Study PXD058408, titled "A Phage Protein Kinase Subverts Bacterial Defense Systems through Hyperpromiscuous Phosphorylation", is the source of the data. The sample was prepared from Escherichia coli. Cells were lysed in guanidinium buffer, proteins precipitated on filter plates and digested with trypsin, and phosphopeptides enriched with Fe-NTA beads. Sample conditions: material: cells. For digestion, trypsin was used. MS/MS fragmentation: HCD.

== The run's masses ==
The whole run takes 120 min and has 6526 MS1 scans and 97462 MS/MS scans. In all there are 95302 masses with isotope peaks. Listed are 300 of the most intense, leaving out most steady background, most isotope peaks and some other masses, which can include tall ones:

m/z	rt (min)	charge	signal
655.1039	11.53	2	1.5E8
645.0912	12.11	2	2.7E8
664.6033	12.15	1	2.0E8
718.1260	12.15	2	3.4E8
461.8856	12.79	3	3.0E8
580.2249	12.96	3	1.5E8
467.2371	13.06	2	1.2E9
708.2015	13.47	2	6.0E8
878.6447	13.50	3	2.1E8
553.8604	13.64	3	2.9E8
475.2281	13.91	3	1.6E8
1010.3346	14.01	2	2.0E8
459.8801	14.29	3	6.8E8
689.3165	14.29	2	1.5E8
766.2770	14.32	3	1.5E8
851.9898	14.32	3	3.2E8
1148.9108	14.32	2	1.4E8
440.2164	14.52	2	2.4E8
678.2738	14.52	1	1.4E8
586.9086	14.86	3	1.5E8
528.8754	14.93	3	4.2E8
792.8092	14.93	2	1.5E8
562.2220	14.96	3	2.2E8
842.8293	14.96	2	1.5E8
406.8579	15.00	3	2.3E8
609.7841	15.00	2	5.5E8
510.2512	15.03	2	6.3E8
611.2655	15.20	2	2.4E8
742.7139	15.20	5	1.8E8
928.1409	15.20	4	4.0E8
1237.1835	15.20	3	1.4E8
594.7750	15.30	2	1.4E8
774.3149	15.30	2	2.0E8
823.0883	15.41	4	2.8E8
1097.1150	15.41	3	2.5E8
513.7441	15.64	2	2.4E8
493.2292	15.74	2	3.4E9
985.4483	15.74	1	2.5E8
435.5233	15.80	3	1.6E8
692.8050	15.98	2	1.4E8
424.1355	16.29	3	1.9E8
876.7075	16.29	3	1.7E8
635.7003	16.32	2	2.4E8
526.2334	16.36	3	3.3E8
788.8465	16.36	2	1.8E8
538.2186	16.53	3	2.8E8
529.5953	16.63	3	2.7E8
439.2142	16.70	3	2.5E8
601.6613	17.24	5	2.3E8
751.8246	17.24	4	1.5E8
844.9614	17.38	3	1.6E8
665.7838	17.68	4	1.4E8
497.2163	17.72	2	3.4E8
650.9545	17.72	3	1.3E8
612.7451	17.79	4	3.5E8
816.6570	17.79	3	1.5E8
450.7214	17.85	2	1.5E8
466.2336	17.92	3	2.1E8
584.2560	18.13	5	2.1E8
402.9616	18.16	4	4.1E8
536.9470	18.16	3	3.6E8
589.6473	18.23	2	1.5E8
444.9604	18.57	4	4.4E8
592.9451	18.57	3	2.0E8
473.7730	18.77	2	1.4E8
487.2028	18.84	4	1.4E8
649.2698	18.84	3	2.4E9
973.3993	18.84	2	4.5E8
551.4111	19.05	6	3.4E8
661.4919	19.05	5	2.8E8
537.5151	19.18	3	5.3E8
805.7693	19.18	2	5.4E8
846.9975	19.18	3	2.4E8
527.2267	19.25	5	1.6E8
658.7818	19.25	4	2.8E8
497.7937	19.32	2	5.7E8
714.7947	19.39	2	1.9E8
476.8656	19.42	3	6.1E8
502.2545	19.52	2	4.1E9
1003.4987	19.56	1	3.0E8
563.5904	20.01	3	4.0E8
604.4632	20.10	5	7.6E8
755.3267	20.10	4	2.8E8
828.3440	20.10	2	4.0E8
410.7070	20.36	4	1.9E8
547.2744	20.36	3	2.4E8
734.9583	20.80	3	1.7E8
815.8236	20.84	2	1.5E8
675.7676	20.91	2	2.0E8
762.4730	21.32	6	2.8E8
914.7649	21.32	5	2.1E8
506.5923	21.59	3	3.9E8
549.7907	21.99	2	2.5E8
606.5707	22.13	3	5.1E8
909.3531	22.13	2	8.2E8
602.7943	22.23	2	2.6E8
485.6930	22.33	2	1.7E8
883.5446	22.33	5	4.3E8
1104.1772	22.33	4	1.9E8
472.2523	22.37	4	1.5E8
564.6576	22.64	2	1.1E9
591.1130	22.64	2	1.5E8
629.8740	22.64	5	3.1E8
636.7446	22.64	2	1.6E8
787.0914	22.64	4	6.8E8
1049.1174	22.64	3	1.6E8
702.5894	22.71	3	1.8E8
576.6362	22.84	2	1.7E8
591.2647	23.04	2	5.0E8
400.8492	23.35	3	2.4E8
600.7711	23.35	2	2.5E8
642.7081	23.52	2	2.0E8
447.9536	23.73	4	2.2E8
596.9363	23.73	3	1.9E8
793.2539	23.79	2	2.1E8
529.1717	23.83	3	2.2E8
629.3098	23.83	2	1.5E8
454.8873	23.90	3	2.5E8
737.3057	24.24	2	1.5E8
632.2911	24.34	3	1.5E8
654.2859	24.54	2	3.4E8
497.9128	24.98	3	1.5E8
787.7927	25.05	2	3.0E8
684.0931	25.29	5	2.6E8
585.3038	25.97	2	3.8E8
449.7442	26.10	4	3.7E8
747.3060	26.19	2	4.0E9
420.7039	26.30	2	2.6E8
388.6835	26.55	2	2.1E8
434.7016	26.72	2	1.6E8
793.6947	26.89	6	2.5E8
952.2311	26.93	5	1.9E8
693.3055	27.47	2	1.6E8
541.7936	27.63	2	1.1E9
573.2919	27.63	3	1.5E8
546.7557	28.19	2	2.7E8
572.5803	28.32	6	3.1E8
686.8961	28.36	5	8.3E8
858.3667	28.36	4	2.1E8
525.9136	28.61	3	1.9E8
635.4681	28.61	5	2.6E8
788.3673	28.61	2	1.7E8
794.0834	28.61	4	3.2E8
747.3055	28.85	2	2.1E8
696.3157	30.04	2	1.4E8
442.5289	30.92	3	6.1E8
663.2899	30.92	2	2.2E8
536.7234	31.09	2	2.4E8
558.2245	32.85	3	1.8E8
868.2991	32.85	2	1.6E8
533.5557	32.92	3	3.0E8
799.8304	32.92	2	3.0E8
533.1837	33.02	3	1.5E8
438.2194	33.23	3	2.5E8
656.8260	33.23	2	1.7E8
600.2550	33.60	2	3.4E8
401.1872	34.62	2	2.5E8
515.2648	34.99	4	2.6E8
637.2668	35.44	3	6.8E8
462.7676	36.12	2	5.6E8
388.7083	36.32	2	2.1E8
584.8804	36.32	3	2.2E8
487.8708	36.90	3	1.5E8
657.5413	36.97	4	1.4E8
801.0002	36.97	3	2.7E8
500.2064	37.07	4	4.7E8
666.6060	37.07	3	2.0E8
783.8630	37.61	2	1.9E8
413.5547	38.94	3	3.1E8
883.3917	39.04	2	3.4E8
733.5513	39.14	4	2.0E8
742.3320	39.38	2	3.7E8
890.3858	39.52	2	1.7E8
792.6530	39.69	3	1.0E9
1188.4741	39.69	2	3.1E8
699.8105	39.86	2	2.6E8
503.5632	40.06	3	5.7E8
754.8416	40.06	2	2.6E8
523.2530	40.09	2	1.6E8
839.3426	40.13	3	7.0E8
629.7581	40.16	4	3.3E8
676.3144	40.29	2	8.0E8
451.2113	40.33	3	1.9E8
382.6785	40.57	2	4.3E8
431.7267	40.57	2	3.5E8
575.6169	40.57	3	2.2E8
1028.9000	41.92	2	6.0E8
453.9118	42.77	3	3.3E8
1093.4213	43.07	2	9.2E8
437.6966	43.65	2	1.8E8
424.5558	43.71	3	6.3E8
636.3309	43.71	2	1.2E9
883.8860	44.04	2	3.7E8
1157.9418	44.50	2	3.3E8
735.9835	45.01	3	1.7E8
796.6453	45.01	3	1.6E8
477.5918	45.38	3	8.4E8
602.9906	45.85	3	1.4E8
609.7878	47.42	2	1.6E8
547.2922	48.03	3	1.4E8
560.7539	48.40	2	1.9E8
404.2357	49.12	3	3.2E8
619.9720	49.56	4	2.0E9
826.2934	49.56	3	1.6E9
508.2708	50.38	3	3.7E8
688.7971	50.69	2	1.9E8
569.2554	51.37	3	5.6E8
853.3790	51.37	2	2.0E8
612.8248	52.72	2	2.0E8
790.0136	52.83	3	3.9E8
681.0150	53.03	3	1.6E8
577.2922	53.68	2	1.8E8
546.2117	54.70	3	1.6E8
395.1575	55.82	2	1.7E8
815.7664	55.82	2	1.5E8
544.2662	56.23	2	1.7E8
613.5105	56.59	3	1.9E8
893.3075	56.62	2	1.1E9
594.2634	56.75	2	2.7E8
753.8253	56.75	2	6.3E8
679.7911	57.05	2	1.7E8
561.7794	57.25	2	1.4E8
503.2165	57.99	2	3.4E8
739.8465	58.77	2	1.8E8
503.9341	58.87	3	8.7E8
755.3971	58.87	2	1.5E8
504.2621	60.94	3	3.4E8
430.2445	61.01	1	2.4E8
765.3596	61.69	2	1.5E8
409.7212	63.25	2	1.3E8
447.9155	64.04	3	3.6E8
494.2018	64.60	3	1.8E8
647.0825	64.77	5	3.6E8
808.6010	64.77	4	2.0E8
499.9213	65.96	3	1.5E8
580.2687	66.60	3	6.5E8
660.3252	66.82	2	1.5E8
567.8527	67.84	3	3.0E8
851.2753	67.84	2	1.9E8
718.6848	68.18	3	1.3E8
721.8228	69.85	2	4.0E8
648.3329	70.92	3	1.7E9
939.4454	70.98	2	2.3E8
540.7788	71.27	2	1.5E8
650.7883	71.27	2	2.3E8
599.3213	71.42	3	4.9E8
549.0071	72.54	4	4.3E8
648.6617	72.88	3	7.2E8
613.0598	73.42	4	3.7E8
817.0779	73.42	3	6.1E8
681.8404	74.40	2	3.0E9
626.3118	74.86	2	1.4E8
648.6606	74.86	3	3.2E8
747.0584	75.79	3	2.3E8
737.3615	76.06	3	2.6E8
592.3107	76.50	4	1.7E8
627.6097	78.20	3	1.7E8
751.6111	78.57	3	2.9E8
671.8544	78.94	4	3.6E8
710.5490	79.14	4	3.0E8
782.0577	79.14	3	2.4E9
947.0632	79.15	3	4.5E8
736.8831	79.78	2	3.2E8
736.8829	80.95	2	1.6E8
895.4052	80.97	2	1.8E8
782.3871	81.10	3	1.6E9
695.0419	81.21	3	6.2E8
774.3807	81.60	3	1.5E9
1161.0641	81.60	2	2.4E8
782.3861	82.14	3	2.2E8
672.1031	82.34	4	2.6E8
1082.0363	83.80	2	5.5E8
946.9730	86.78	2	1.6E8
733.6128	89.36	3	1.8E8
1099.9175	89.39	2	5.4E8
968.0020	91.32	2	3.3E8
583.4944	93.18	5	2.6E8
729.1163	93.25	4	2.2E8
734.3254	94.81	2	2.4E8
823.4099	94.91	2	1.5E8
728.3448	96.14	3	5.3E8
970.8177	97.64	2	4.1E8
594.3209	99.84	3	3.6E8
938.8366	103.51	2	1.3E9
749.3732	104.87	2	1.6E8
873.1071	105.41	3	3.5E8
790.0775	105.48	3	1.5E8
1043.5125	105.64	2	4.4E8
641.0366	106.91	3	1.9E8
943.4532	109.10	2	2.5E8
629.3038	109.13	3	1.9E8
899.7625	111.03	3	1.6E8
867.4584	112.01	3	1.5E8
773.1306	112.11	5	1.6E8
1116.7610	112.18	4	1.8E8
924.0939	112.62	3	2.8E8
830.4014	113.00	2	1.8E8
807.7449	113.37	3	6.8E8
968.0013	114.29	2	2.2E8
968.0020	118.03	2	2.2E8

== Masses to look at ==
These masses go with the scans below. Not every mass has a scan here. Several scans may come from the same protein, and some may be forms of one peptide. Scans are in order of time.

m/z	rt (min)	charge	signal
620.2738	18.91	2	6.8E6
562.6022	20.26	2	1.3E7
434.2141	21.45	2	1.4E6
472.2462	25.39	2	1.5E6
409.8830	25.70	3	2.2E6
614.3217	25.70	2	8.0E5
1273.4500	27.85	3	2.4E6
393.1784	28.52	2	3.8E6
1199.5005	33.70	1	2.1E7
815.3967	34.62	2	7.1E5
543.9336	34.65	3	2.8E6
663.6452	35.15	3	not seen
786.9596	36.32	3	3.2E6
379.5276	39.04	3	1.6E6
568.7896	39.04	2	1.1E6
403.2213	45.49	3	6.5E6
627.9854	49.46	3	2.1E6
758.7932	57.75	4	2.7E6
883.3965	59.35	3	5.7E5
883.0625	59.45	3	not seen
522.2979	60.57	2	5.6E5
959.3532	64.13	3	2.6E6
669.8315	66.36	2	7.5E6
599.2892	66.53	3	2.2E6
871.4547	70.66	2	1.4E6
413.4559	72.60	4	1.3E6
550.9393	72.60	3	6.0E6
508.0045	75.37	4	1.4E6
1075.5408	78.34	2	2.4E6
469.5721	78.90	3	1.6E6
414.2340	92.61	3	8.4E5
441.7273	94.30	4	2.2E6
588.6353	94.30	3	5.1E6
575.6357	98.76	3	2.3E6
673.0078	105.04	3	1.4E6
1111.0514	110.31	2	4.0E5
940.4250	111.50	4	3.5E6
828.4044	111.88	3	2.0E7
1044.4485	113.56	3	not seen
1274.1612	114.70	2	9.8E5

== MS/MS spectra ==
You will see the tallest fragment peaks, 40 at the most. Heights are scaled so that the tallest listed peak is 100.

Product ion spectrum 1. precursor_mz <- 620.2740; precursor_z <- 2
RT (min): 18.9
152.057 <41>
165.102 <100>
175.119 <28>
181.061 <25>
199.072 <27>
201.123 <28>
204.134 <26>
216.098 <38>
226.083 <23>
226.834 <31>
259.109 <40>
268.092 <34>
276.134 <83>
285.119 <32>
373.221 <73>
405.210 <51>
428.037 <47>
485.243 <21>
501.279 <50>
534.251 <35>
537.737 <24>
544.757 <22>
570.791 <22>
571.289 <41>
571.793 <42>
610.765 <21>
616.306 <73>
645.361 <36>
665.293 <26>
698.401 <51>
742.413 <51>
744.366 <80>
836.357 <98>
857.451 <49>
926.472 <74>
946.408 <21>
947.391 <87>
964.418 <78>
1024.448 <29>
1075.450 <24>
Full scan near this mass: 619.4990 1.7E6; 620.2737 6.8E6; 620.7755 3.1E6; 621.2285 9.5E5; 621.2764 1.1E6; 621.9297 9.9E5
Peak annotations: {"204.134": "y2", "259.109": "b2-NH3", "276.134": "b2", "405.210": "y4", "534.251": "y5", "537.737": "y10-H2O++", "665.293": "y6", "836.357": "y8", "946.408": "y9-H2O", "947.391": "y9-NH3", "964.418": "y9", "1075.450": "y10-NH3"}
Peptide candidates:
1. FQQGNMESNGK	secure, 99%

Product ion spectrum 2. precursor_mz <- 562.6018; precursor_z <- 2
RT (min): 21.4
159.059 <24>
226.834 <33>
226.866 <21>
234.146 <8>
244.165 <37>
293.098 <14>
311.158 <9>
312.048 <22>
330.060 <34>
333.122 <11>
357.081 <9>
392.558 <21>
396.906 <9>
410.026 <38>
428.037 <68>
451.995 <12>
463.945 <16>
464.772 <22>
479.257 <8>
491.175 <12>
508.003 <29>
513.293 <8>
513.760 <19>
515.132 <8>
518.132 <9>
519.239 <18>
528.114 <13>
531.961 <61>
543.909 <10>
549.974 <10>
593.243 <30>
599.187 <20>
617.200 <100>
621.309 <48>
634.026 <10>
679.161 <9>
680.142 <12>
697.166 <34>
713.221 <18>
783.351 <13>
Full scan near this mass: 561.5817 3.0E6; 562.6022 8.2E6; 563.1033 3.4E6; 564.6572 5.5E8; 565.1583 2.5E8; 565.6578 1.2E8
Peak annotations: none made
Peptide candidates: no confident match

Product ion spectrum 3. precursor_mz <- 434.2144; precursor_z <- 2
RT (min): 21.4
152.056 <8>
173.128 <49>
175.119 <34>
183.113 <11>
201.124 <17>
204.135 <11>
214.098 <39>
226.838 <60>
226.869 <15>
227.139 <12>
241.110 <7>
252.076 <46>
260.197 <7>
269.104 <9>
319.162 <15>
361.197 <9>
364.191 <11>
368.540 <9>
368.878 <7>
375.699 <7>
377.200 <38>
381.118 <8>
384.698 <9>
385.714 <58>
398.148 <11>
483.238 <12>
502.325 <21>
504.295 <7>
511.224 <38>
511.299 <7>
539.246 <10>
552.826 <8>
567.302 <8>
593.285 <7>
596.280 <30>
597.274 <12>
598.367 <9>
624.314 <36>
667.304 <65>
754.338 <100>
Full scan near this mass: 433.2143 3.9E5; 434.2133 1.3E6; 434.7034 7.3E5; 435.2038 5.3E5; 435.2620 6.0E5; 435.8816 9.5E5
Peak annotations: {"173.128": "a2", "183.113": "b2-H2O", "201.124": "b2", "319.162": "y3", "539.246": "y5", "667.304": "y7", "754.338": "y8"}
Peptide candidates:
1. ISAGGYGDK	secure, 98%

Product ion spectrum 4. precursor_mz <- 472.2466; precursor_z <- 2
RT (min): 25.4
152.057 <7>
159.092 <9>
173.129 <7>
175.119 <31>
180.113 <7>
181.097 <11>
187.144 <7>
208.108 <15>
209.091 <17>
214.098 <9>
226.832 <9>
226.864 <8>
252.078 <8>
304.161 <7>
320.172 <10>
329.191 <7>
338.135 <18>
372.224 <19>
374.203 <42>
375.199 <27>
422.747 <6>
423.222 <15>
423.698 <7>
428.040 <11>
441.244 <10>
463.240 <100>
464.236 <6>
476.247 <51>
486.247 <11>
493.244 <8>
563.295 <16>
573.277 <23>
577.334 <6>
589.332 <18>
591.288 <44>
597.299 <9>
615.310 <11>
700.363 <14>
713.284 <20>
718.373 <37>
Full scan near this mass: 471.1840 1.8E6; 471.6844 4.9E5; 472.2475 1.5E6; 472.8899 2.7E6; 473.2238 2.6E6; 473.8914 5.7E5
Peak annotations: {"175.119": "y1", "208.108": "b2-H2O", "209.091": "b2-NH3", "304.161": "y2", "338.135": "b3-NH3", "375.199": "y3", "463.240": "parent-H2O++", "476.247": "y4", "589.332": "y5", "700.363": "y6-H2O", "718.373": "y6"}
Peptide candidates:
1. QPELTAER	secure, 99%

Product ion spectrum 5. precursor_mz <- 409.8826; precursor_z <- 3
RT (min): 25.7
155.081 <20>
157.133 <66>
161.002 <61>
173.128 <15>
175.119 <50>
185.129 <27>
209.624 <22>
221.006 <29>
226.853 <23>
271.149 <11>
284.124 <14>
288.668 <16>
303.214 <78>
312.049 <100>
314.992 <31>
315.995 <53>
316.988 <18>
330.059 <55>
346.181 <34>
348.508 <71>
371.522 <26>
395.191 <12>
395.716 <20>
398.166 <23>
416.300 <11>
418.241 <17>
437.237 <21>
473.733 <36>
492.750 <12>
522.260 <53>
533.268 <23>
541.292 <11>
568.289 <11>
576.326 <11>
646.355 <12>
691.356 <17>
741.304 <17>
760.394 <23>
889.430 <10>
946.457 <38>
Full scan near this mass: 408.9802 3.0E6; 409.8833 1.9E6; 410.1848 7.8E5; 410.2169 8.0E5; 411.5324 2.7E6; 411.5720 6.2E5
Peak annotations: {"157.133": "a2", "175.119": "y1", "185.129": "b2", "209.624": "y3++", "284.124": "int(PGE)", "303.214": "y2", "348.508": "y9+++", "398.166": "int(PGEN)", "418.241": "y3", "473.733": "y8++", "522.260": "y9++", "533.268": "y4", "646.355": "y5", "760.394": "y6", "889.430": "y7", "946.457": "y8"}
Peptide candidates:
1. LAPGENLDDKR	secure, 99%

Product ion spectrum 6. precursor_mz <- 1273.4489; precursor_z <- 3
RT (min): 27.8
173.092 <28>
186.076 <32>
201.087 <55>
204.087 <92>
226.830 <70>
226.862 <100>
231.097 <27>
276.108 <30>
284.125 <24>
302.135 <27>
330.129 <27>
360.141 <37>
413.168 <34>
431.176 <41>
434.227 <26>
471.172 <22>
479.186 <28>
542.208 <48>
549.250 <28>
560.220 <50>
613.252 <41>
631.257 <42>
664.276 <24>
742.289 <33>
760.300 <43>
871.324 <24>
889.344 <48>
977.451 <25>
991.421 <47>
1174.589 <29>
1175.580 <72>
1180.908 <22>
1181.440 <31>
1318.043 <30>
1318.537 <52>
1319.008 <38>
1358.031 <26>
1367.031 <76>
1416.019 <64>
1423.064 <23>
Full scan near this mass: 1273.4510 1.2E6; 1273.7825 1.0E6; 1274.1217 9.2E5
Peak annotations: none made
Peptide candidates: no reliable match

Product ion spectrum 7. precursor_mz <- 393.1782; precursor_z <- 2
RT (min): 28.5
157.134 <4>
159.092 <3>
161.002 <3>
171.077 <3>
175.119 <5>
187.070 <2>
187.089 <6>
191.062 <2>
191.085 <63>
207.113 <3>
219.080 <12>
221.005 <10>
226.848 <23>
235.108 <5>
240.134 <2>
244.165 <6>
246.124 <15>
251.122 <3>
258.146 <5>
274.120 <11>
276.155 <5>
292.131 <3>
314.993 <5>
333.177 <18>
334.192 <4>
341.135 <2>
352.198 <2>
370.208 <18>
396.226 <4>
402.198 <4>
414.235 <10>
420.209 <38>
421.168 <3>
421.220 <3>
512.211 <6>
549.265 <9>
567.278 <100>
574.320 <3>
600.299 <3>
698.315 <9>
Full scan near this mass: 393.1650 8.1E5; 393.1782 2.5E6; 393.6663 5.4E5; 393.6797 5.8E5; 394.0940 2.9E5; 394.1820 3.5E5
Peak annotations: {"187.070": "int(GE)", "191.085": "a2", "207.113": "int(FS-CO)", "219.080": "b2", "235.108": "int(FS)", "258.146": "y2-H2O", "274.120": "int(FSG-H2O)", "276.155": "y2", "292.131": "int(FSG)", "333.177": "y3", "402.198": "y4-H2O", "420.209": "y4", "549.265": "y5-H2O", "567.278": "y5", "698.315": "y6"}
Peptide candidates:
1. SMFSGEK	secure, 99%

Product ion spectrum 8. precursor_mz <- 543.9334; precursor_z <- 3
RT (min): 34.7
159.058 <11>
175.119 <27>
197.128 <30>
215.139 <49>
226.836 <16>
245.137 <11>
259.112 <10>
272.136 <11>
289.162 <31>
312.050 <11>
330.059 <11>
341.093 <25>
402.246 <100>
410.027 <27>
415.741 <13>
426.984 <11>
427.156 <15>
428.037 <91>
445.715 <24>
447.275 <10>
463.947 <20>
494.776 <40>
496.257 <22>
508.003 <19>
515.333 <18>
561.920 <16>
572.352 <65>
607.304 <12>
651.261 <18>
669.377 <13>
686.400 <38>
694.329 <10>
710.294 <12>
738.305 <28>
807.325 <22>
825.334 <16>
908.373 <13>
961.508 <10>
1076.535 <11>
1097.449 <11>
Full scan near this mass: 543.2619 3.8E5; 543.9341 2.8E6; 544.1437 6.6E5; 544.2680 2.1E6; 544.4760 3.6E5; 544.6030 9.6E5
Peak annotations: {"175.119": "y1", "215.139": "a2", "272.136": "y2-NH3", "289.162": "y2", "402.246": "y3", "427.156": "int(SSHD)", "515.333": "y4", "572.352": "y5", "607.304": "y11++", "686.400": "y6", "694.329": "y13++", "738.305": "b7-H2O", "825.334": "b8-H2O", "961.508": "y9", "1076.535": "y10", "1097.449": "b11-H2O"}
Peptide candidates:
1. EISSHDSSTNGLINR	secure, 99%

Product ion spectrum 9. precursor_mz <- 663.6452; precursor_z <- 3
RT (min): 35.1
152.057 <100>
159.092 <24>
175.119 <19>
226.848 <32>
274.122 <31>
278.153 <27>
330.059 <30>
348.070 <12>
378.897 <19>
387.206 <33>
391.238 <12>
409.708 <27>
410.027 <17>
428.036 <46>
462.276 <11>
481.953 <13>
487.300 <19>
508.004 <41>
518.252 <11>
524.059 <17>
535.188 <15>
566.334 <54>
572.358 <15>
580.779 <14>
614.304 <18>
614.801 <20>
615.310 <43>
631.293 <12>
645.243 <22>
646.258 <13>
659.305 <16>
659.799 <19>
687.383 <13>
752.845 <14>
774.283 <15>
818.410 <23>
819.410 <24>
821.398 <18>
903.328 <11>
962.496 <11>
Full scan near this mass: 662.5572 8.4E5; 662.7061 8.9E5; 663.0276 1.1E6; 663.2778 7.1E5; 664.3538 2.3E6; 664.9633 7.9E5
Peak annotations: {"175.119": "y1", "572.358": "y5", "687.383": "y6", "962.496": "y9"}
Peptide candidates:
1. DDKEISSHDSSTN[Deamidated]GLINR	uncertain, 55%

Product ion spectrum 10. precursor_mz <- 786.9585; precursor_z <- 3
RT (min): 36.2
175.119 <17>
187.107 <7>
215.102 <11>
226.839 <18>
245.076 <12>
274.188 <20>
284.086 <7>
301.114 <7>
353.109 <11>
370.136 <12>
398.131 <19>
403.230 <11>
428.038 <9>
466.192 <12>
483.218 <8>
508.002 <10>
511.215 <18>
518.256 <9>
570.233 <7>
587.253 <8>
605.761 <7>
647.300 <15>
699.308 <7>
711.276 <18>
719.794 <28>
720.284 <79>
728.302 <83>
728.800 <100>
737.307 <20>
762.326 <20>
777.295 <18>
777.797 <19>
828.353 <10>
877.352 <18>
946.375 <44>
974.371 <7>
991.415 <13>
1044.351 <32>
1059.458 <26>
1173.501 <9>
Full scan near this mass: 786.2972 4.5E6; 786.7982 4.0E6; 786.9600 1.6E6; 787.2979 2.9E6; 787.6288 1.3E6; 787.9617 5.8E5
Peak annotations: {"187.107": "a2", "215.102": "b2", "699.308": "y6", "828.353": "y7", "974.371": "y8-NH3", "991.415": "y8"}
Peptide candidates:
1. VDEDEYEDDEEYEDENHGK	uncertain, 60%

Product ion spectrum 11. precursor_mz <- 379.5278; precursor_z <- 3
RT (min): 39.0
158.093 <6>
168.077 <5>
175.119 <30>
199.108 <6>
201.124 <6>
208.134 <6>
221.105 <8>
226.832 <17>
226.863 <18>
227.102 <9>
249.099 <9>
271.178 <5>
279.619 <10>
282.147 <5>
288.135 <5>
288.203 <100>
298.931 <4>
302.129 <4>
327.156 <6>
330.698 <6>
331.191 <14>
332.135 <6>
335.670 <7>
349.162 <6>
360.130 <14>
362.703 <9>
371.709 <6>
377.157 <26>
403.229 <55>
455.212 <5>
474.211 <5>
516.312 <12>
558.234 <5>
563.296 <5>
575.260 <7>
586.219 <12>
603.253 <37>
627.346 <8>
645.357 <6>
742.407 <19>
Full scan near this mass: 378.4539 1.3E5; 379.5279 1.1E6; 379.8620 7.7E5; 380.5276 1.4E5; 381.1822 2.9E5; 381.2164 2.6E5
Peak annotations: {"158.093": "y1-NH3", "175.119": "y1", "199.108": "int(PE-CO)", "227.102": "int(PE)", "271.178": "y2-NH3", "288.203": "y2", "302.129": "b5-H2O++", "362.703": "y6-H2O++", "371.709": "y6++", "377.157": "b3-H2O", "403.229": "y3", "455.212": "int(PELD)", "474.211": "b4-H2O", "516.312": "y4", "603.253": "b5-H2O", "627.346": "y5-H2O", "645.357": "y5", "742.407": "y6"}
Peptide candidates:
1. EQHPELDIR	secure, 99%

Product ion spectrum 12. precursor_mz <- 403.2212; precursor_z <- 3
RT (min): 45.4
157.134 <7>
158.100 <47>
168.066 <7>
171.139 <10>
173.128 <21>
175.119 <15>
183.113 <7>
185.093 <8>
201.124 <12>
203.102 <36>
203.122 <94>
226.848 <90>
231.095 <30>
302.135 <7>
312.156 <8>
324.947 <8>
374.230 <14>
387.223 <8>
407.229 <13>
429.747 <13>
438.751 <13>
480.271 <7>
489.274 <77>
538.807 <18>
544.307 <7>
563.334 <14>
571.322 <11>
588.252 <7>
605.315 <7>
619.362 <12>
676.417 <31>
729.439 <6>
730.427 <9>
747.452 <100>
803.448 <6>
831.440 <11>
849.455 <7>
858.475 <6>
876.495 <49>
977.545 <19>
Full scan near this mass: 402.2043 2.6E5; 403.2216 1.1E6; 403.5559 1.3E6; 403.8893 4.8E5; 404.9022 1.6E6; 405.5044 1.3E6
Peak annotations: {"173.128": "int(VT-CO)", "183.113": "int(VT-H2O)", "201.124": "int(VT)", "203.122": "a2", "302.135": "int(TEA)", "374.230": "y6++", "407.229": "y3", "429.747": "y7-H2O++", "438.751": "y7++", "480.271": "y8-H2O++", "489.274": "y8++", "538.807": "y9++", "563.334": "y4", "676.417": "y5", "730.427": "y6-NH3", "747.452": "y6", "858.475": "y7-H2O", "876.495": "y7", "977.545": "y8"}
Peptide candidates:
1. MVTEALRPYK	secure, 99%

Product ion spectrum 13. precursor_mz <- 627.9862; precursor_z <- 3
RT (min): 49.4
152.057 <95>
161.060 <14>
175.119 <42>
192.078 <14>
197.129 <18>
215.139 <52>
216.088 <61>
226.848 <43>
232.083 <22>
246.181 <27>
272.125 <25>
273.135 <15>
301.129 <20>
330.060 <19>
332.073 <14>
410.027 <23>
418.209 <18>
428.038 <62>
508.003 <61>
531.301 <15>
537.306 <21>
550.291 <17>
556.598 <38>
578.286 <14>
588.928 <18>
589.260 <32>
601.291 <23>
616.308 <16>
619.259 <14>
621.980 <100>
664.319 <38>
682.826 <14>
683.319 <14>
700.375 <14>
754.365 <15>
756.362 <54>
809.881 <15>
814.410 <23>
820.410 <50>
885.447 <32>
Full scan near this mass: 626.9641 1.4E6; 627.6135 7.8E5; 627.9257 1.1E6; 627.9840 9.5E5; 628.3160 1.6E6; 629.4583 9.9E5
Peak annotations: {"215.139": "a2", "246.181": "y2", "537.306": "y4", "621.980": "parent-H2O+++", "664.319": "b12-H2O++", "682.826": "y12++", "756.362": "y13++", "809.881": "b14-H2O++", "820.410": "y14++"}
Peptide candidates:
1. EIKFRPGTDEGDYQVK	probable, 90%

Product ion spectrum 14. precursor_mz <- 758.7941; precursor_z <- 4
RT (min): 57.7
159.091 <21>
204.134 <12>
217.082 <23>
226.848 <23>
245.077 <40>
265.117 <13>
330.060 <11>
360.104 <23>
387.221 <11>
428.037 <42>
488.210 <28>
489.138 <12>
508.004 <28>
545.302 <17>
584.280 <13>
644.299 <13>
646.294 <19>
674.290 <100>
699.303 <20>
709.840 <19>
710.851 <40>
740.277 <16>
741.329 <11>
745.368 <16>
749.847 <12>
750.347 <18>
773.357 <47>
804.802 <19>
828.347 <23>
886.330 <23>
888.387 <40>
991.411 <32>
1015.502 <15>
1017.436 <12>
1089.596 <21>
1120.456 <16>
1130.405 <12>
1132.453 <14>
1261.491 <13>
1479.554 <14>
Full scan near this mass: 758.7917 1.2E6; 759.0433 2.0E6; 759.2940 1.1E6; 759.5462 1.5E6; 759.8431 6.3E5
Peak annotations: {"159.091": "W immonium", "204.134": "y2", "217.082": "int(DT)", "245.077": "int(DE)", "360.104": "int(DED)", "488.210": "b4", "584.280": "y5", "646.294": "a5", "674.290": "b5", "699.303": "y6", "740.277": "y12++", "745.368": "a6", "773.357": "b6", "804.802": "y13++", "828.347": "y7", "886.330": "y14++", "888.387": "b7", "991.411": "y8", "1017.436": "b8", "1120.456": "y9", "1130.405": "y18++", "1132.453": "b9", "1261.491": "b10", "1479.554": "y12"}
Peptide candidates:
1. RDDTWVDEDEYEDDEEYEDENHGK	secure, 99%

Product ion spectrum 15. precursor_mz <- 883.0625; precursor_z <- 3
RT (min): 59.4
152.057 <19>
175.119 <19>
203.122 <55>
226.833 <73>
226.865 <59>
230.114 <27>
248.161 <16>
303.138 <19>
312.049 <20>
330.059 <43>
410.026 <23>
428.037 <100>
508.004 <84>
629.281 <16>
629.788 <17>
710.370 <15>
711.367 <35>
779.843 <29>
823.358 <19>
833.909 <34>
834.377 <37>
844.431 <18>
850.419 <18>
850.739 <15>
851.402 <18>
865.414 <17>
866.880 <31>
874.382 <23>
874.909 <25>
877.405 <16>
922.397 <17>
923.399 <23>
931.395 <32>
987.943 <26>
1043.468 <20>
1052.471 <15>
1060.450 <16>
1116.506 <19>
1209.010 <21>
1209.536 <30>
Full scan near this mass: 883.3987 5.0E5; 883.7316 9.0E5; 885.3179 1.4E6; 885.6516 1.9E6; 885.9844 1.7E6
Peak annotations: {"203.122": "a2", "248.161": "y2", "779.843": "y13++", "823.358": "y14++", "866.880": "y15++", "922.397": "y16-H2O++", "923.399": "y8", "931.395": "y16++", "987.943": "y17++", "1043.468": "y18-NH3++", "1060.450": "y9", "1116.506": "y19++", "1209.010": "y21++"}
Peptide candidates:
1. MVGQEQLESSPLC[Carbamidomethyl]QHSDNETETK	probable, 90%

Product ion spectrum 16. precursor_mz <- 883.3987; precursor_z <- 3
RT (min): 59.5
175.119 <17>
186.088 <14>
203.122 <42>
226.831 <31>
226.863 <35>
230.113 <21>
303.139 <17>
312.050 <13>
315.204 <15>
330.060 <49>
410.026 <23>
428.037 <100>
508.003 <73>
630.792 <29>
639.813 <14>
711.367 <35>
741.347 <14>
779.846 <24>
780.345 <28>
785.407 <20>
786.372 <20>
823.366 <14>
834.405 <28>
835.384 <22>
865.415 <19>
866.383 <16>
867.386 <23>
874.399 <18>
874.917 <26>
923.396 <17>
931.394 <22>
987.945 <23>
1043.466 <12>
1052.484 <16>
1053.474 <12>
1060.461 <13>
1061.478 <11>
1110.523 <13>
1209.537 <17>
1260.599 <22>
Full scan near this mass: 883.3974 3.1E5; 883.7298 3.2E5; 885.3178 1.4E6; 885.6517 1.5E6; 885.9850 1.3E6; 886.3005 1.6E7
Peak annotations: {"203.122": "a2", "779.846": "y13++", "780.345": "y13++ M+1", "786.372": "b7", "823.366": "y14++", "923.396": "y8", "931.394": "y16++", "987.945": "y17++", "1043.466": "y18-NH3++", "1060.461": "y9"}
Peptide candidates:
1. MVGQEQLESSPLC[Carbamidomethyl]QHSDNETETK selected as M+1	probable, 85%

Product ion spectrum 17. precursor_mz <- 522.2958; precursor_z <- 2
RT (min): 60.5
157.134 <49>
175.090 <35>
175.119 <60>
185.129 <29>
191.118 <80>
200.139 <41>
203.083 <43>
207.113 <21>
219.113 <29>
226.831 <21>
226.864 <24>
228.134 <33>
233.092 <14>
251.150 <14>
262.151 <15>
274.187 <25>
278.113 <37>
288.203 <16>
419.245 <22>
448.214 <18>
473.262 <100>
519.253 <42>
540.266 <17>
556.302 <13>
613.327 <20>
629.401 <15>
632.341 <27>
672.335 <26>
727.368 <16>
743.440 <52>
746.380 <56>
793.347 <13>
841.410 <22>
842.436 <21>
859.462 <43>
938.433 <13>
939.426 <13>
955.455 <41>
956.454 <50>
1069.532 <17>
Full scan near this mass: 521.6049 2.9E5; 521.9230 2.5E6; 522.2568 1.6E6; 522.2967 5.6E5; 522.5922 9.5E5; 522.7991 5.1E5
Peak annotations: {"157.134": "a2", "175.119": "y1", "185.129": "b2", "262.151": "y2", "448.214": "y4", "519.253": "y5", "632.341": "y6", "746.380": "y7", "842.436": "y8-NH3", "859.462": "y8"}
Peptide candidates:
1. AIINLAGESR	secure, 99%
Probably co-isolated: FAYNINNNGHMLR, charge 3, m/z 521.92; its peaks: b2 219.113, y2 288.203, y3 419.245, y4 556.302, y5 613.327, y6 727.368, y7 841.410, y8 955.455

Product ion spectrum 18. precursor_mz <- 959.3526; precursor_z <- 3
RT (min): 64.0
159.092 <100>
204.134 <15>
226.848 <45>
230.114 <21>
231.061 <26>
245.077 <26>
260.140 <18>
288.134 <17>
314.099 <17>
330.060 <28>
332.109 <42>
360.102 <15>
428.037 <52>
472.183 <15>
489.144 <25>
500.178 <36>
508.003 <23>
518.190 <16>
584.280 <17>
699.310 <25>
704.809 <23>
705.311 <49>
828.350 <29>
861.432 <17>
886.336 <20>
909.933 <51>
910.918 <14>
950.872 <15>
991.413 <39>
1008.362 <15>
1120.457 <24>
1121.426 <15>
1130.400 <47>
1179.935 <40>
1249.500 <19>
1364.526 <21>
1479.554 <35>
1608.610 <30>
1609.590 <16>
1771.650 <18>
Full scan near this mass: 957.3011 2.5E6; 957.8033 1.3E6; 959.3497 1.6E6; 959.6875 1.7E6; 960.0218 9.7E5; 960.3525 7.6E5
Against scan 14, the neutral mass is about 156.11 Da lighter. Recurring here: that scan's y5, y6, y7, y8, y9, y12, y14++ and y18++. Moved by the same mass: that scan's b5 to 518.190 (b4 here).
Peak annotations: {"159.092": "W immonium", "204.134": "y2", "231.061": "b2", "245.077": "int(DE)", "260.140": "int(TW-CO)", "288.134": "int(TW)", "314.099": "b3-H2O", "332.109": "b3", "360.102": "int(DED)", "489.144": "int(DEDE)", "500.178": "b4-H2O", "518.190": "b4", "584.280": "y5", "699.310": "y6", "828.350": "y7", "886.336": "y14++", "991.413": "y8", "1008.362": "y16++", "1120.457": "y9", "1130.400": "y18++", "1179.935": "y19++", "1249.500": "y10", "1364.526": "y11", "1479.554": "y12", "1608.610": "y13", "1771.650": "y14"}
Peptide candidates:
1. DDTWVDEDEYEDDEEYEDENHGK	secure, 99%

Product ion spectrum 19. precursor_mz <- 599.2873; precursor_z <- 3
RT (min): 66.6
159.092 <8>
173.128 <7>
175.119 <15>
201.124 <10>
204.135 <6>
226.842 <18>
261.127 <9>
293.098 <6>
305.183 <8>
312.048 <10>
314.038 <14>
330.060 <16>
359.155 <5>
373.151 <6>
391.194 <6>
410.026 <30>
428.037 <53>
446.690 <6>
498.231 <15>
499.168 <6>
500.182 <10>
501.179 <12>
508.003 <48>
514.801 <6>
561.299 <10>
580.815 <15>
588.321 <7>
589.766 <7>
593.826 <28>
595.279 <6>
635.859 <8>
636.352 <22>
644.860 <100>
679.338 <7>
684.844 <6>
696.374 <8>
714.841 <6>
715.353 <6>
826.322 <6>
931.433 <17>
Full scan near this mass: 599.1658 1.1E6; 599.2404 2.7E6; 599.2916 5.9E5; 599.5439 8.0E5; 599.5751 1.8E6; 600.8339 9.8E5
Peak annotations: {"159.092": "W immonium", "498.231": "b4", "595.279": "b5"}
Peptide candidates:
1. RDPEPHETLWDC[Carbamidomethyl]IK	uncertain, 60%

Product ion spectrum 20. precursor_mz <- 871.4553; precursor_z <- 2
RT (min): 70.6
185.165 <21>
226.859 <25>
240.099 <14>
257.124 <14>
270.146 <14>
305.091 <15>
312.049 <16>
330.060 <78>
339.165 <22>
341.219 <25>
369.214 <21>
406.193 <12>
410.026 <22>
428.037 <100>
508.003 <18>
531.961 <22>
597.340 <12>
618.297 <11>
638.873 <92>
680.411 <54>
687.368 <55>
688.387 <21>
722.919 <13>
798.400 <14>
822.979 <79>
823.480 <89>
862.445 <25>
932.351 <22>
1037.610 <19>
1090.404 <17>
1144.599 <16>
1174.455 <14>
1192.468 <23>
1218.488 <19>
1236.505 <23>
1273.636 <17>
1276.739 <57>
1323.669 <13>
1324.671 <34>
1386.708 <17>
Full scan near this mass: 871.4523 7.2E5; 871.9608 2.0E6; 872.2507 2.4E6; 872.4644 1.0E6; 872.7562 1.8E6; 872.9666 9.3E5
Peak annotations: {"240.099": "b2-NH3", "257.124": "b2", "339.165": "b3-NH3", "406.193": "y4", "687.368": "y7", "798.400": "y8-NH3", "862.445": "parent-H2O++", "1144.599": "y11", "1273.636": "y12", "1386.708": "y13"}
Peptide candidates:
1. QQVLEDTIQPAIDSGK	probable, 90%

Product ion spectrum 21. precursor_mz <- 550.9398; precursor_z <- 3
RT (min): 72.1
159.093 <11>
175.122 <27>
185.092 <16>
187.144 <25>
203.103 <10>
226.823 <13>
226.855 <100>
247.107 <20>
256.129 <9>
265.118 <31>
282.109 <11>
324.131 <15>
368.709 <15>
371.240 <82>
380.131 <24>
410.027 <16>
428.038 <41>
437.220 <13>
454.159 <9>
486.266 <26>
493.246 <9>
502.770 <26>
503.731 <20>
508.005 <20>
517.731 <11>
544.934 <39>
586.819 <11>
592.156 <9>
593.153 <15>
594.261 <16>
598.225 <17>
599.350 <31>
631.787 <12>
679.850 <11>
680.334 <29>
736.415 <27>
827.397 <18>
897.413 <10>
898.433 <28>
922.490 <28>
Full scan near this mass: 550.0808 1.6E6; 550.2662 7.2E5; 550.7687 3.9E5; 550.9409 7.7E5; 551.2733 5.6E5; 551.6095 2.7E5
Peak annotations: {"159.093": "W immonium", "175.122": "y1", "265.118": "a2", "324.131": "int(ADH)", "368.709": "y6++", "371.240": "y3", "486.266": "y4", "517.731": "b8-H2O++", "544.934": "parent-H2O+++", "586.819": "y9++", "598.225": "b5-H2O", "599.350": "y5", "631.787": "b10-H2O++", "679.850": "y11++", "736.415": "y6", "922.490": "y7"}
Peptide candidates:
1. EYADHIWHIDPVR	secure, 99%

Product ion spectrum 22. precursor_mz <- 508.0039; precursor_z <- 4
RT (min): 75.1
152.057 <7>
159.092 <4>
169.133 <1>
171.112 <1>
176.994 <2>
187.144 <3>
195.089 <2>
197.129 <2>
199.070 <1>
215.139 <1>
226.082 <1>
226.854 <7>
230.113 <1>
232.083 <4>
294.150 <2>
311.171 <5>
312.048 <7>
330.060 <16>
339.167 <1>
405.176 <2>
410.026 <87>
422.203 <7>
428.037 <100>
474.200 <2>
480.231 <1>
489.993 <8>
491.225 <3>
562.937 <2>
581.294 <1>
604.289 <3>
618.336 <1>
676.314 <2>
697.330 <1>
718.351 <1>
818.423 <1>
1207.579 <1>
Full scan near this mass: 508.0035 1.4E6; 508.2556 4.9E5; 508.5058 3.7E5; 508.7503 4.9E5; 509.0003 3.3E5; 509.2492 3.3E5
Peak annotations: {"159.092": "W immonium", "230.113": "b3", "562.937": "y15+++", "581.294": "y5", "604.289": "y11++", "618.336": "b7-H2O", "697.330": "y12++", "718.351": "y6", "1207.579": "y11"}
Peptide candidates:
1. GATIVGHWPTAGYHFEASK	probable, 90%

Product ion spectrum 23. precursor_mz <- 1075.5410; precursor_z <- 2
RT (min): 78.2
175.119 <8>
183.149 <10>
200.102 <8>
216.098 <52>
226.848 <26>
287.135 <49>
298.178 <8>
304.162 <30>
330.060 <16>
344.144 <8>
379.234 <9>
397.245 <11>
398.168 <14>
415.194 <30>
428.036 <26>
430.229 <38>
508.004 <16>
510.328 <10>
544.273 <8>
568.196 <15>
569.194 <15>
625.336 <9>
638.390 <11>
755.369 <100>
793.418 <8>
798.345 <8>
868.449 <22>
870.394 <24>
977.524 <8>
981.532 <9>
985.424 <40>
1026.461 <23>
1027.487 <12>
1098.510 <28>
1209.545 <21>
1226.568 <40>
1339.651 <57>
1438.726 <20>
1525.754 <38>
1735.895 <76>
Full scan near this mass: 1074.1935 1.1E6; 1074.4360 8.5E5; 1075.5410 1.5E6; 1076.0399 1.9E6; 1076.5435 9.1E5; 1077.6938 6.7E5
Peak annotations: {"200.102": "int(AQ)", "216.098": "b2", "287.135": "b3", "298.178": "int(PIS)", "344.144": "int(IDD)", "397.245": "int(PISV)", "398.168": "b4-NH3", "415.194": "b4", "430.229": "y4", "510.328": "int(PISVI)", "544.273": "y5", "625.336": "b6", "638.390": "int(PISVIQ)", "755.369": "y7", "793.418": "b8-H2O", "868.449": "y16++", "870.394": "y8", "985.424": "y9", "1098.510": "y10", "1209.545": "y11-NH3", "1226.568": "y11", "1339.651": "y12", "1438.726": "y13", "1525.754": "y14", "1735.895": "y16"}
Peptide candidates:
1. TNAQPISVIQIDDPNNPGEK	secure, 99%

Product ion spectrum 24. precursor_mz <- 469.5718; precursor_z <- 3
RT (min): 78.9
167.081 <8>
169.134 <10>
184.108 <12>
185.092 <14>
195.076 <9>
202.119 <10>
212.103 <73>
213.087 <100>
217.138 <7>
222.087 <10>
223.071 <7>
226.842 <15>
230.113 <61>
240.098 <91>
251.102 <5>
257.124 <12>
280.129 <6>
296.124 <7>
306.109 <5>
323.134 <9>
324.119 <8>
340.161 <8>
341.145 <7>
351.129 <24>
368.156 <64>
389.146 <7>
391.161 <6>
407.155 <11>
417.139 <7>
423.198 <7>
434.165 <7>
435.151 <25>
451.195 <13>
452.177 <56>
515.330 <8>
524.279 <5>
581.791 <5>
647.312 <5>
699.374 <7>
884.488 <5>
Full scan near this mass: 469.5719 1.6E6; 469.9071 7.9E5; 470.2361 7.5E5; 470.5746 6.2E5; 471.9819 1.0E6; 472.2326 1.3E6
Peak annotations: {"217.138": "a2", "524.279": "y8++", "581.791": "y9++", "647.312": "y10++", "699.374": "y5", "884.488": "y7"}
Peptide candidates:
1. IMDYGKFLYEK	probable, 90%

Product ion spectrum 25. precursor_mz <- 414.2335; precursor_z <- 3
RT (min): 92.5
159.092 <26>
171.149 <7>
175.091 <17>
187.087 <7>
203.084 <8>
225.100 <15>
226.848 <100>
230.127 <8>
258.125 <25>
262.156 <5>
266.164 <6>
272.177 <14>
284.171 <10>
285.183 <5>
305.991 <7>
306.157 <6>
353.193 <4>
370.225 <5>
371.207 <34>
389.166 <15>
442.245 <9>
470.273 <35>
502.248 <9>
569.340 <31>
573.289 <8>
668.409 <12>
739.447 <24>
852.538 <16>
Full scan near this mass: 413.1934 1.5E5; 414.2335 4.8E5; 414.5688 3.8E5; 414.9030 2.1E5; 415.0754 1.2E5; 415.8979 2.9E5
Peak annotations: {"159.092": "W immonium", "175.091": "a2", "203.084": "b2", "225.100": "int(SH)", "230.127": "int(AW-CO)", "258.125": "int(AW)", "284.171": "y2", "353.193": "y3-H2O", "370.225": "y7++", "371.207": "y3", "389.166": "b3", "442.245": "int(AWLA)", "470.273": "y4", "502.248": "b4", "569.340": "y5", "573.289": "b5", "668.409": "y6", "739.447": "y7", "852.538": "y8"}
Peptide candidates:
1. MAWLAVVVSHK	secure, 99%

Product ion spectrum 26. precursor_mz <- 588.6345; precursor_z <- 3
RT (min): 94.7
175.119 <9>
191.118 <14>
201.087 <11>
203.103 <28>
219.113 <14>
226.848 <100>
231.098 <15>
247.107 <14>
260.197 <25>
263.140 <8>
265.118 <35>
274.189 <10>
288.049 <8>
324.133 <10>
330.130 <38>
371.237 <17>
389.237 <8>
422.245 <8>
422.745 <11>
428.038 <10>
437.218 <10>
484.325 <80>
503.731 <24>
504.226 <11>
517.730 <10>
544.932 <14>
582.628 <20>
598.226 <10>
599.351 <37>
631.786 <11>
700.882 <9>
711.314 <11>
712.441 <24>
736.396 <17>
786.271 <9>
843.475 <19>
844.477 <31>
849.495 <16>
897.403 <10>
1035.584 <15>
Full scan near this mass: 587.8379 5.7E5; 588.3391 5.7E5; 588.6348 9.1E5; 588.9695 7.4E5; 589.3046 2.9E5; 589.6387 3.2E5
Against scan 21, the neutral mass is about 113.08 Da heavier. Moved by the same mass: scan 21's y3 to 484.325 (y4 here), y4 to 599.351 (y5 here), y5 to 712.441 (y6 here), y6 to 849.495 (y7 here), y7 to 1035.584 (y8 here).
Peak annotations: {"265.118": "a2", "324.133": "int(ADH)", "437.218": "int(ADHI)", "484.325": "y4", "517.730": "b8-H2O++", "582.628": "parent-H2O+++", "598.226": "b5-H2O", "599.351": "y5", "631.786": "b10-H2O++", "700.882": "y11++", "711.314": "b6-H2O", "712.441": "y6", "736.396": "y12++", "849.495": "y7", "897.403": "b7-H2O", "1035.584": "y8"}
Peptide candidates:
1. EYADHIWHIDPVRL	secure, 99%

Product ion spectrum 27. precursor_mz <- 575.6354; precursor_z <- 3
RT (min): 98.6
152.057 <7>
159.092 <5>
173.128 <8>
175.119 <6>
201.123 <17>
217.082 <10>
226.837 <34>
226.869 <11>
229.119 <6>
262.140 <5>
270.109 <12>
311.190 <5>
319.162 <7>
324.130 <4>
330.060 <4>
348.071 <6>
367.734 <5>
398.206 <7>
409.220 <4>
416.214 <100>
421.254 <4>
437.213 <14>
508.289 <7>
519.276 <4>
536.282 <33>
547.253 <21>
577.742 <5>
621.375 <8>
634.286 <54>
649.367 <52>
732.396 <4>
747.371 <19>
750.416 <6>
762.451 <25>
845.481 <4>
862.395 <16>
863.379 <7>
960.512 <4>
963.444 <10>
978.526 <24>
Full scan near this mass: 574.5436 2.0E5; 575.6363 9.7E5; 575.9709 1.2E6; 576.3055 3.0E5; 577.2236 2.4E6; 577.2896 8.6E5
Peak annotations: {"201.123": "a2", "217.082": "int(TD)", "229.119": "b2", "262.140": "y2", "270.109": "int(PGD)", "319.162": "y3", "324.130": "int(DAH)", "398.206": "y4-H2O", "409.220": "a4", "416.214": "y4", "421.254": "int(AHVL)", "437.213": "b4", "508.289": "a5", "536.282": "b5", "547.253": "y5", "621.375": "a6", "634.286": "y6", "649.367": "b6", "747.371": "y7", "762.451": "b7", "845.481": "b8-H2O", "862.395": "y8", "960.512": "b9-H2O", "963.444": "y9", "978.526": "b9"}
Peptide candidates:
1. LDAHVLITDLSMPGDK	secure, 99%

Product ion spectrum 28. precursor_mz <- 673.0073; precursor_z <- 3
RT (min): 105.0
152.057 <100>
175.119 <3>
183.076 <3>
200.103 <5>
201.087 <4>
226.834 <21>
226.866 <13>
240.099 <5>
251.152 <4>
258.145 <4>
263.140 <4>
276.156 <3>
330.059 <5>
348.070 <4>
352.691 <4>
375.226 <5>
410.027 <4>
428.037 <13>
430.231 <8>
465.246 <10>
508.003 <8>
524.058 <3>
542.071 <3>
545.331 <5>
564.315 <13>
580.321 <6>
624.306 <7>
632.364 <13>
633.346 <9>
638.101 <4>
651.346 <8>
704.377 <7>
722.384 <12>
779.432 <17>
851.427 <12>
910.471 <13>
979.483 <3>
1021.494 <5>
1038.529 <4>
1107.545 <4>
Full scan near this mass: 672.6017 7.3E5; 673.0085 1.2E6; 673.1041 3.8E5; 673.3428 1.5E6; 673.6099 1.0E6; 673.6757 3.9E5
Peak annotations: {"183.076": "int(AE-H2O)", "201.087": "int(AE)", "251.152": "b2", "258.145": "y2-H2O", "276.156": "y2", "352.691": "b7-H2O++", "375.226": "y3", "465.246": "b4", "545.331": "y5", "564.315": "b5", "632.364": "y6", "651.346": "b6", "704.377": "b7-H2O", "722.384": "b7", "779.432": "y7", "851.427": "b8", "910.471": "y8", "979.483": "b9", "1038.529": "y9", "1107.545": "b10"}
Peptide candidates:
1. HLDVVSAEQQMFSGLVEK	secure, 99%

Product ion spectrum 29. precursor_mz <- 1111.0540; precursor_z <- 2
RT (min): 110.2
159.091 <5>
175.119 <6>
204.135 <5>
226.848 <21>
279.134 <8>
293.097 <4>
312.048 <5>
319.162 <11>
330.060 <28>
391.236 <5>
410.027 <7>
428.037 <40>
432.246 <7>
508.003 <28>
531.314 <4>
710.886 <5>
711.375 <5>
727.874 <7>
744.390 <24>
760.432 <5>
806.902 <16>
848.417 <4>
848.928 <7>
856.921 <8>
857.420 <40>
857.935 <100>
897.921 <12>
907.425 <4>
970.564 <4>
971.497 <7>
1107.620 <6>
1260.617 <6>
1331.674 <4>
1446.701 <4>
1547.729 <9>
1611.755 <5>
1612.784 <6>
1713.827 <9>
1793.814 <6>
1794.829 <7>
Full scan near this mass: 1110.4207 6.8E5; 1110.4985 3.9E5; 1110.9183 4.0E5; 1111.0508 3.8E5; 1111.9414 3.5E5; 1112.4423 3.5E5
Peak annotations: {"159.091": "W immonium", "204.135": "y2", "319.162": "y3", "432.246": "y4", "531.314": "y5", "760.432": "y8", "1260.617": "y12", "1331.674": "y13", "1446.701": "y14", "1547.729": "y15"}
Peptide candidates:
1. TAIGTMVTDAGQEWSAAVIN[Deamidated]GK	probable, 90%

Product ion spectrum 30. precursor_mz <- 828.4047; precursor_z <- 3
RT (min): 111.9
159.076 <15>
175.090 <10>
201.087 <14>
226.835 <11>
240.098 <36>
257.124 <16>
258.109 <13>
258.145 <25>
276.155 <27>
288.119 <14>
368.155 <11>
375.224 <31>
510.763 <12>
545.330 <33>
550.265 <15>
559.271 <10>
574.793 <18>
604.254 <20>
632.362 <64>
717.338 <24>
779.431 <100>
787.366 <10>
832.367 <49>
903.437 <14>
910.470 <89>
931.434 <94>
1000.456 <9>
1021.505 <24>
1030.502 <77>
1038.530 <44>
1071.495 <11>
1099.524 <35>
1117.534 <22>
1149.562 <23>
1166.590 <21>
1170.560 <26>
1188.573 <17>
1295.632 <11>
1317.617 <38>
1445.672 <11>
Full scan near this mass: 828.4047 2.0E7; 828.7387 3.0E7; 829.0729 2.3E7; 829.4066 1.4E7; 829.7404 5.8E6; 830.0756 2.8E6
Compared with scan 28, this peptide measures about 466.19 Da heavier. Recurring here: scan 28's y2, y3, y5, y6, y7, y8 and y9. Shifted by that mass: that scan's b2 to 717.338 (b6 here), b4 to 931.434 (b8 here), b5 to 1030.502 (b9 here), b6 to 1117.534 (b10 here), b7 to 1188.573 (b11 here).
Peak annotations: {"159.076": "int(SA)", "175.090": "a2", "201.087": "int(AE)", "240.098": "int(EQ-H2O)", "257.124": "int(QQ)", "258.109": "int(EQ)", "258.145": "y2-H2O", "276.155": "y2", "288.119": "int(SAE)", "375.224": "y3", "510.763": "y9-H2O++", "545.330": "y5", "550.265": "b10-H2O++", "559.271": "b10++", "574.793": "y10-H2O++", "604.254": "b5", "632.362": "y6", "717.338": "b6", "779.431": "y7", "787.366": "b14++", "832.367": "b7", "903.437": "a8", "910.470": "y8", "931.434": "b8", "1021.505": "y9-NH3", "1030.502": "b9", "1038.530": "y9", "1099.524": "b10-H2O", "1117.534": "b10", "1149.562": "y10-NH3", "1166.590": "y10", "1170.560": "b11-H2O", "1188.573": "b11", "1295.632": "y11", "1317.617": "b12", "1445.672": "b13"}
Peptide candidates:
1. AMTYHLDVVSAEQQMFSGLVEK	secure, 99%

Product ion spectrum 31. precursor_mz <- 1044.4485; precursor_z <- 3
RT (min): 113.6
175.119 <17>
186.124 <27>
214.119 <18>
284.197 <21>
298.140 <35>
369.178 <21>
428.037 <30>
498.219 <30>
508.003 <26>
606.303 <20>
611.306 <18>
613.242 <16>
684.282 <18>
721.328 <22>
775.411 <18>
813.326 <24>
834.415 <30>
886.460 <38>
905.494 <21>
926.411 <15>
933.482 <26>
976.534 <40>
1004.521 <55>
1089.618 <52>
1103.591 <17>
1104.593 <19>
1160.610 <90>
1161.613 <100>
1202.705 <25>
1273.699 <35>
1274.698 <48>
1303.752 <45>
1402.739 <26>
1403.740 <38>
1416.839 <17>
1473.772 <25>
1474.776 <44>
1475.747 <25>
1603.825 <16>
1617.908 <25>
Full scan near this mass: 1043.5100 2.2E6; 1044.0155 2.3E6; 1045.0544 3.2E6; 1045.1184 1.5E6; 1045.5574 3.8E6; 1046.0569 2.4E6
Peak annotations: none made
Peptide candidates: no confident match

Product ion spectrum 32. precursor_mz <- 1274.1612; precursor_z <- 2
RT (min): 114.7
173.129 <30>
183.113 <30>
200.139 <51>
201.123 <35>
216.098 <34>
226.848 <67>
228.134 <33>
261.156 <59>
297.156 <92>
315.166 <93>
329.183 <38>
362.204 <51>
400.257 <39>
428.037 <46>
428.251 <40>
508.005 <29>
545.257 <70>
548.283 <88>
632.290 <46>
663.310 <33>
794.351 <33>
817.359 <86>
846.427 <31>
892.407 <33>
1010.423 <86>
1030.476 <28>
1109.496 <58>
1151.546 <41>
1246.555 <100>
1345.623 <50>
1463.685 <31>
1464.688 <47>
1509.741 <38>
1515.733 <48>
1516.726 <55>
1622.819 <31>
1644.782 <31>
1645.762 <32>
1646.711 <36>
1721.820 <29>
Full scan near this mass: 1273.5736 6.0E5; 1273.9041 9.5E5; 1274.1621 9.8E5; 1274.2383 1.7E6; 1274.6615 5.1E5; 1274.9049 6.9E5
Peak annotations: {"545.257": "y5", "632.290": "y6", "846.427": "y8", "1509.741": "y14", "1622.819": "y15"}
Peptide candidates:
1. LGVENDIALLNYLSSVTLSPADKD	uncertain, 60%

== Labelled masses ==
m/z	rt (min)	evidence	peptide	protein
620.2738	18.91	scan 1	FQQGNMESNGK	pgi
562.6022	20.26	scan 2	unassigned	-
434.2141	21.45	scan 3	ISAGGYGDK	rcsB
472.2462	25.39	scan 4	QPELTAER	fldA
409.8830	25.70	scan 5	LAPGENLDDKR	-
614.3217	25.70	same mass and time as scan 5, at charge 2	LAPGENLDDKR	-
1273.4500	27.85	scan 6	unassigned	-
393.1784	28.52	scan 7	SMFSGEK	pgi
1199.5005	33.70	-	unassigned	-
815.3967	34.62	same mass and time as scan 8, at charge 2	EISSHDSSTNGLINR	pgi
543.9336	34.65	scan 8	EISSHDSSTNGLINR	pgi
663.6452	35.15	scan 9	DDKEISSHDSSTN[Deamidated]GLINR (uncertain)	pgi, if the peptide is right
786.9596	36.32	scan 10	VDEDEYEDDEEYEDENHGK (uncertain)	ftsK, if the peptide is right
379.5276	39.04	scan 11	EQHPELDIR	-
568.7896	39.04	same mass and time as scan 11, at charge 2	EQHPELDIR	-
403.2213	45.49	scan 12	MVTEALRPYK	pgi
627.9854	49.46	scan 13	EIKFRPGTDEGDYQVK	infC
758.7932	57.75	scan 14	RDDTWVDEDEYEDDEEYEDENHGK	ftsK
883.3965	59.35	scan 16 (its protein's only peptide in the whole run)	MVGQEQLESSPLC[Carbamidomethyl]QHSDNETETK selected as M+1	yciX (rests on one peptide)
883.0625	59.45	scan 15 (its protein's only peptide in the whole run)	MVGQEQLESSPLC[Carbamidomethyl]QHSDNETETK	yciX (rests on one peptide)
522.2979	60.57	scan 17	AIINLAGESR	-
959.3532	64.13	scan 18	DDTWVDEDEYEDDEEYEDENHGK	ftsK
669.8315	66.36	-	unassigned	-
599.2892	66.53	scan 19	RDPEPHETLWDC[Carbamidomethyl]IK (uncertain)	-
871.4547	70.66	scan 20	QQVLEDTIQPAIDSGK	-
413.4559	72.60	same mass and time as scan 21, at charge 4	EYADHIWHIDPVR	glgP
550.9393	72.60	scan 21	EYADHIWHIDPVR	glgP
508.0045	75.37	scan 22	GATIVGHWPTAGYHFEASK	fldA
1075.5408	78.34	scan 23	TNAQPISVIQIDDPNNPGEK	yebY
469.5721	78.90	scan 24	IMDYGKFLYEK	infC
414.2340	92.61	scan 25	MAWLAVVVSHK	glgP
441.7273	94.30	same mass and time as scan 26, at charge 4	EYADHIWHIDPVRL	glgP
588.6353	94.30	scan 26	EYADHIWHIDPVRL	glgP
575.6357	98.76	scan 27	LDAHVLITDLSMPGDK	rcsB
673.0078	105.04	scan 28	HLDVVSAEQQMFSGLVEK	atpC
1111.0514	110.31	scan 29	TAIGTMVTDAGQEWSAAVIN[Deamidated]GK	-
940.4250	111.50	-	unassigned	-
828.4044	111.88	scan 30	AMTYHLDVVSAEQQMFSGLVEK	atpC
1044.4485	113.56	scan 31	unassigned	-
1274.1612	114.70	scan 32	LGVENDIALLNYLSSVTLSPADKD (uncertain)	rcsB, if the peptide is right

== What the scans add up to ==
- Scans 1, 7, 8 and 12: 4 peptides of Glucose-6-phosphate isomerase (pgi, P0A6T2). These scans cover residues 81-87, 164-173, 349-359 and 529-543 of its 549 residues. Scan 9 may belong here too.
- Scans 3 and 27: 2 peptides of Transcriptional regulatory protein RcsB (rcsB, P69409). These scans cover residues 48-63 and 141-149 of its 216 residues. Scan 32 may belong here too.
- Scans 4 and 22: 2 peptides of Flavodoxin 1 (fldA, P61951). These scans cover residues 113-131 and 149-156 of its 176 residues.
- Scans 13 and 24: 2 peptides of Translation initiation factor IF-3 (infC, P0A709). These scans cover residues 67-77 and 95-110 of its 180 residues.
- Scans 14 and 18: 2 peptides of DNA translocase FtsK (ftsK, Q8X5H9). These scans cover residues 207-230 of its 1342 residues. Scan 10 may belong here too.
- Scans 21, 25 and 26: 3 peptides of Glycogen phosphorylase (glgP, P0AC86). These scans cover residues 423-433 and 802-815 of its 815 residues.
- Scans 28 and 30: 2 peptides of ATP synthase epsilon chain (atpC, P0A6E6). These scans cover residues 2-23 of its 139 residues.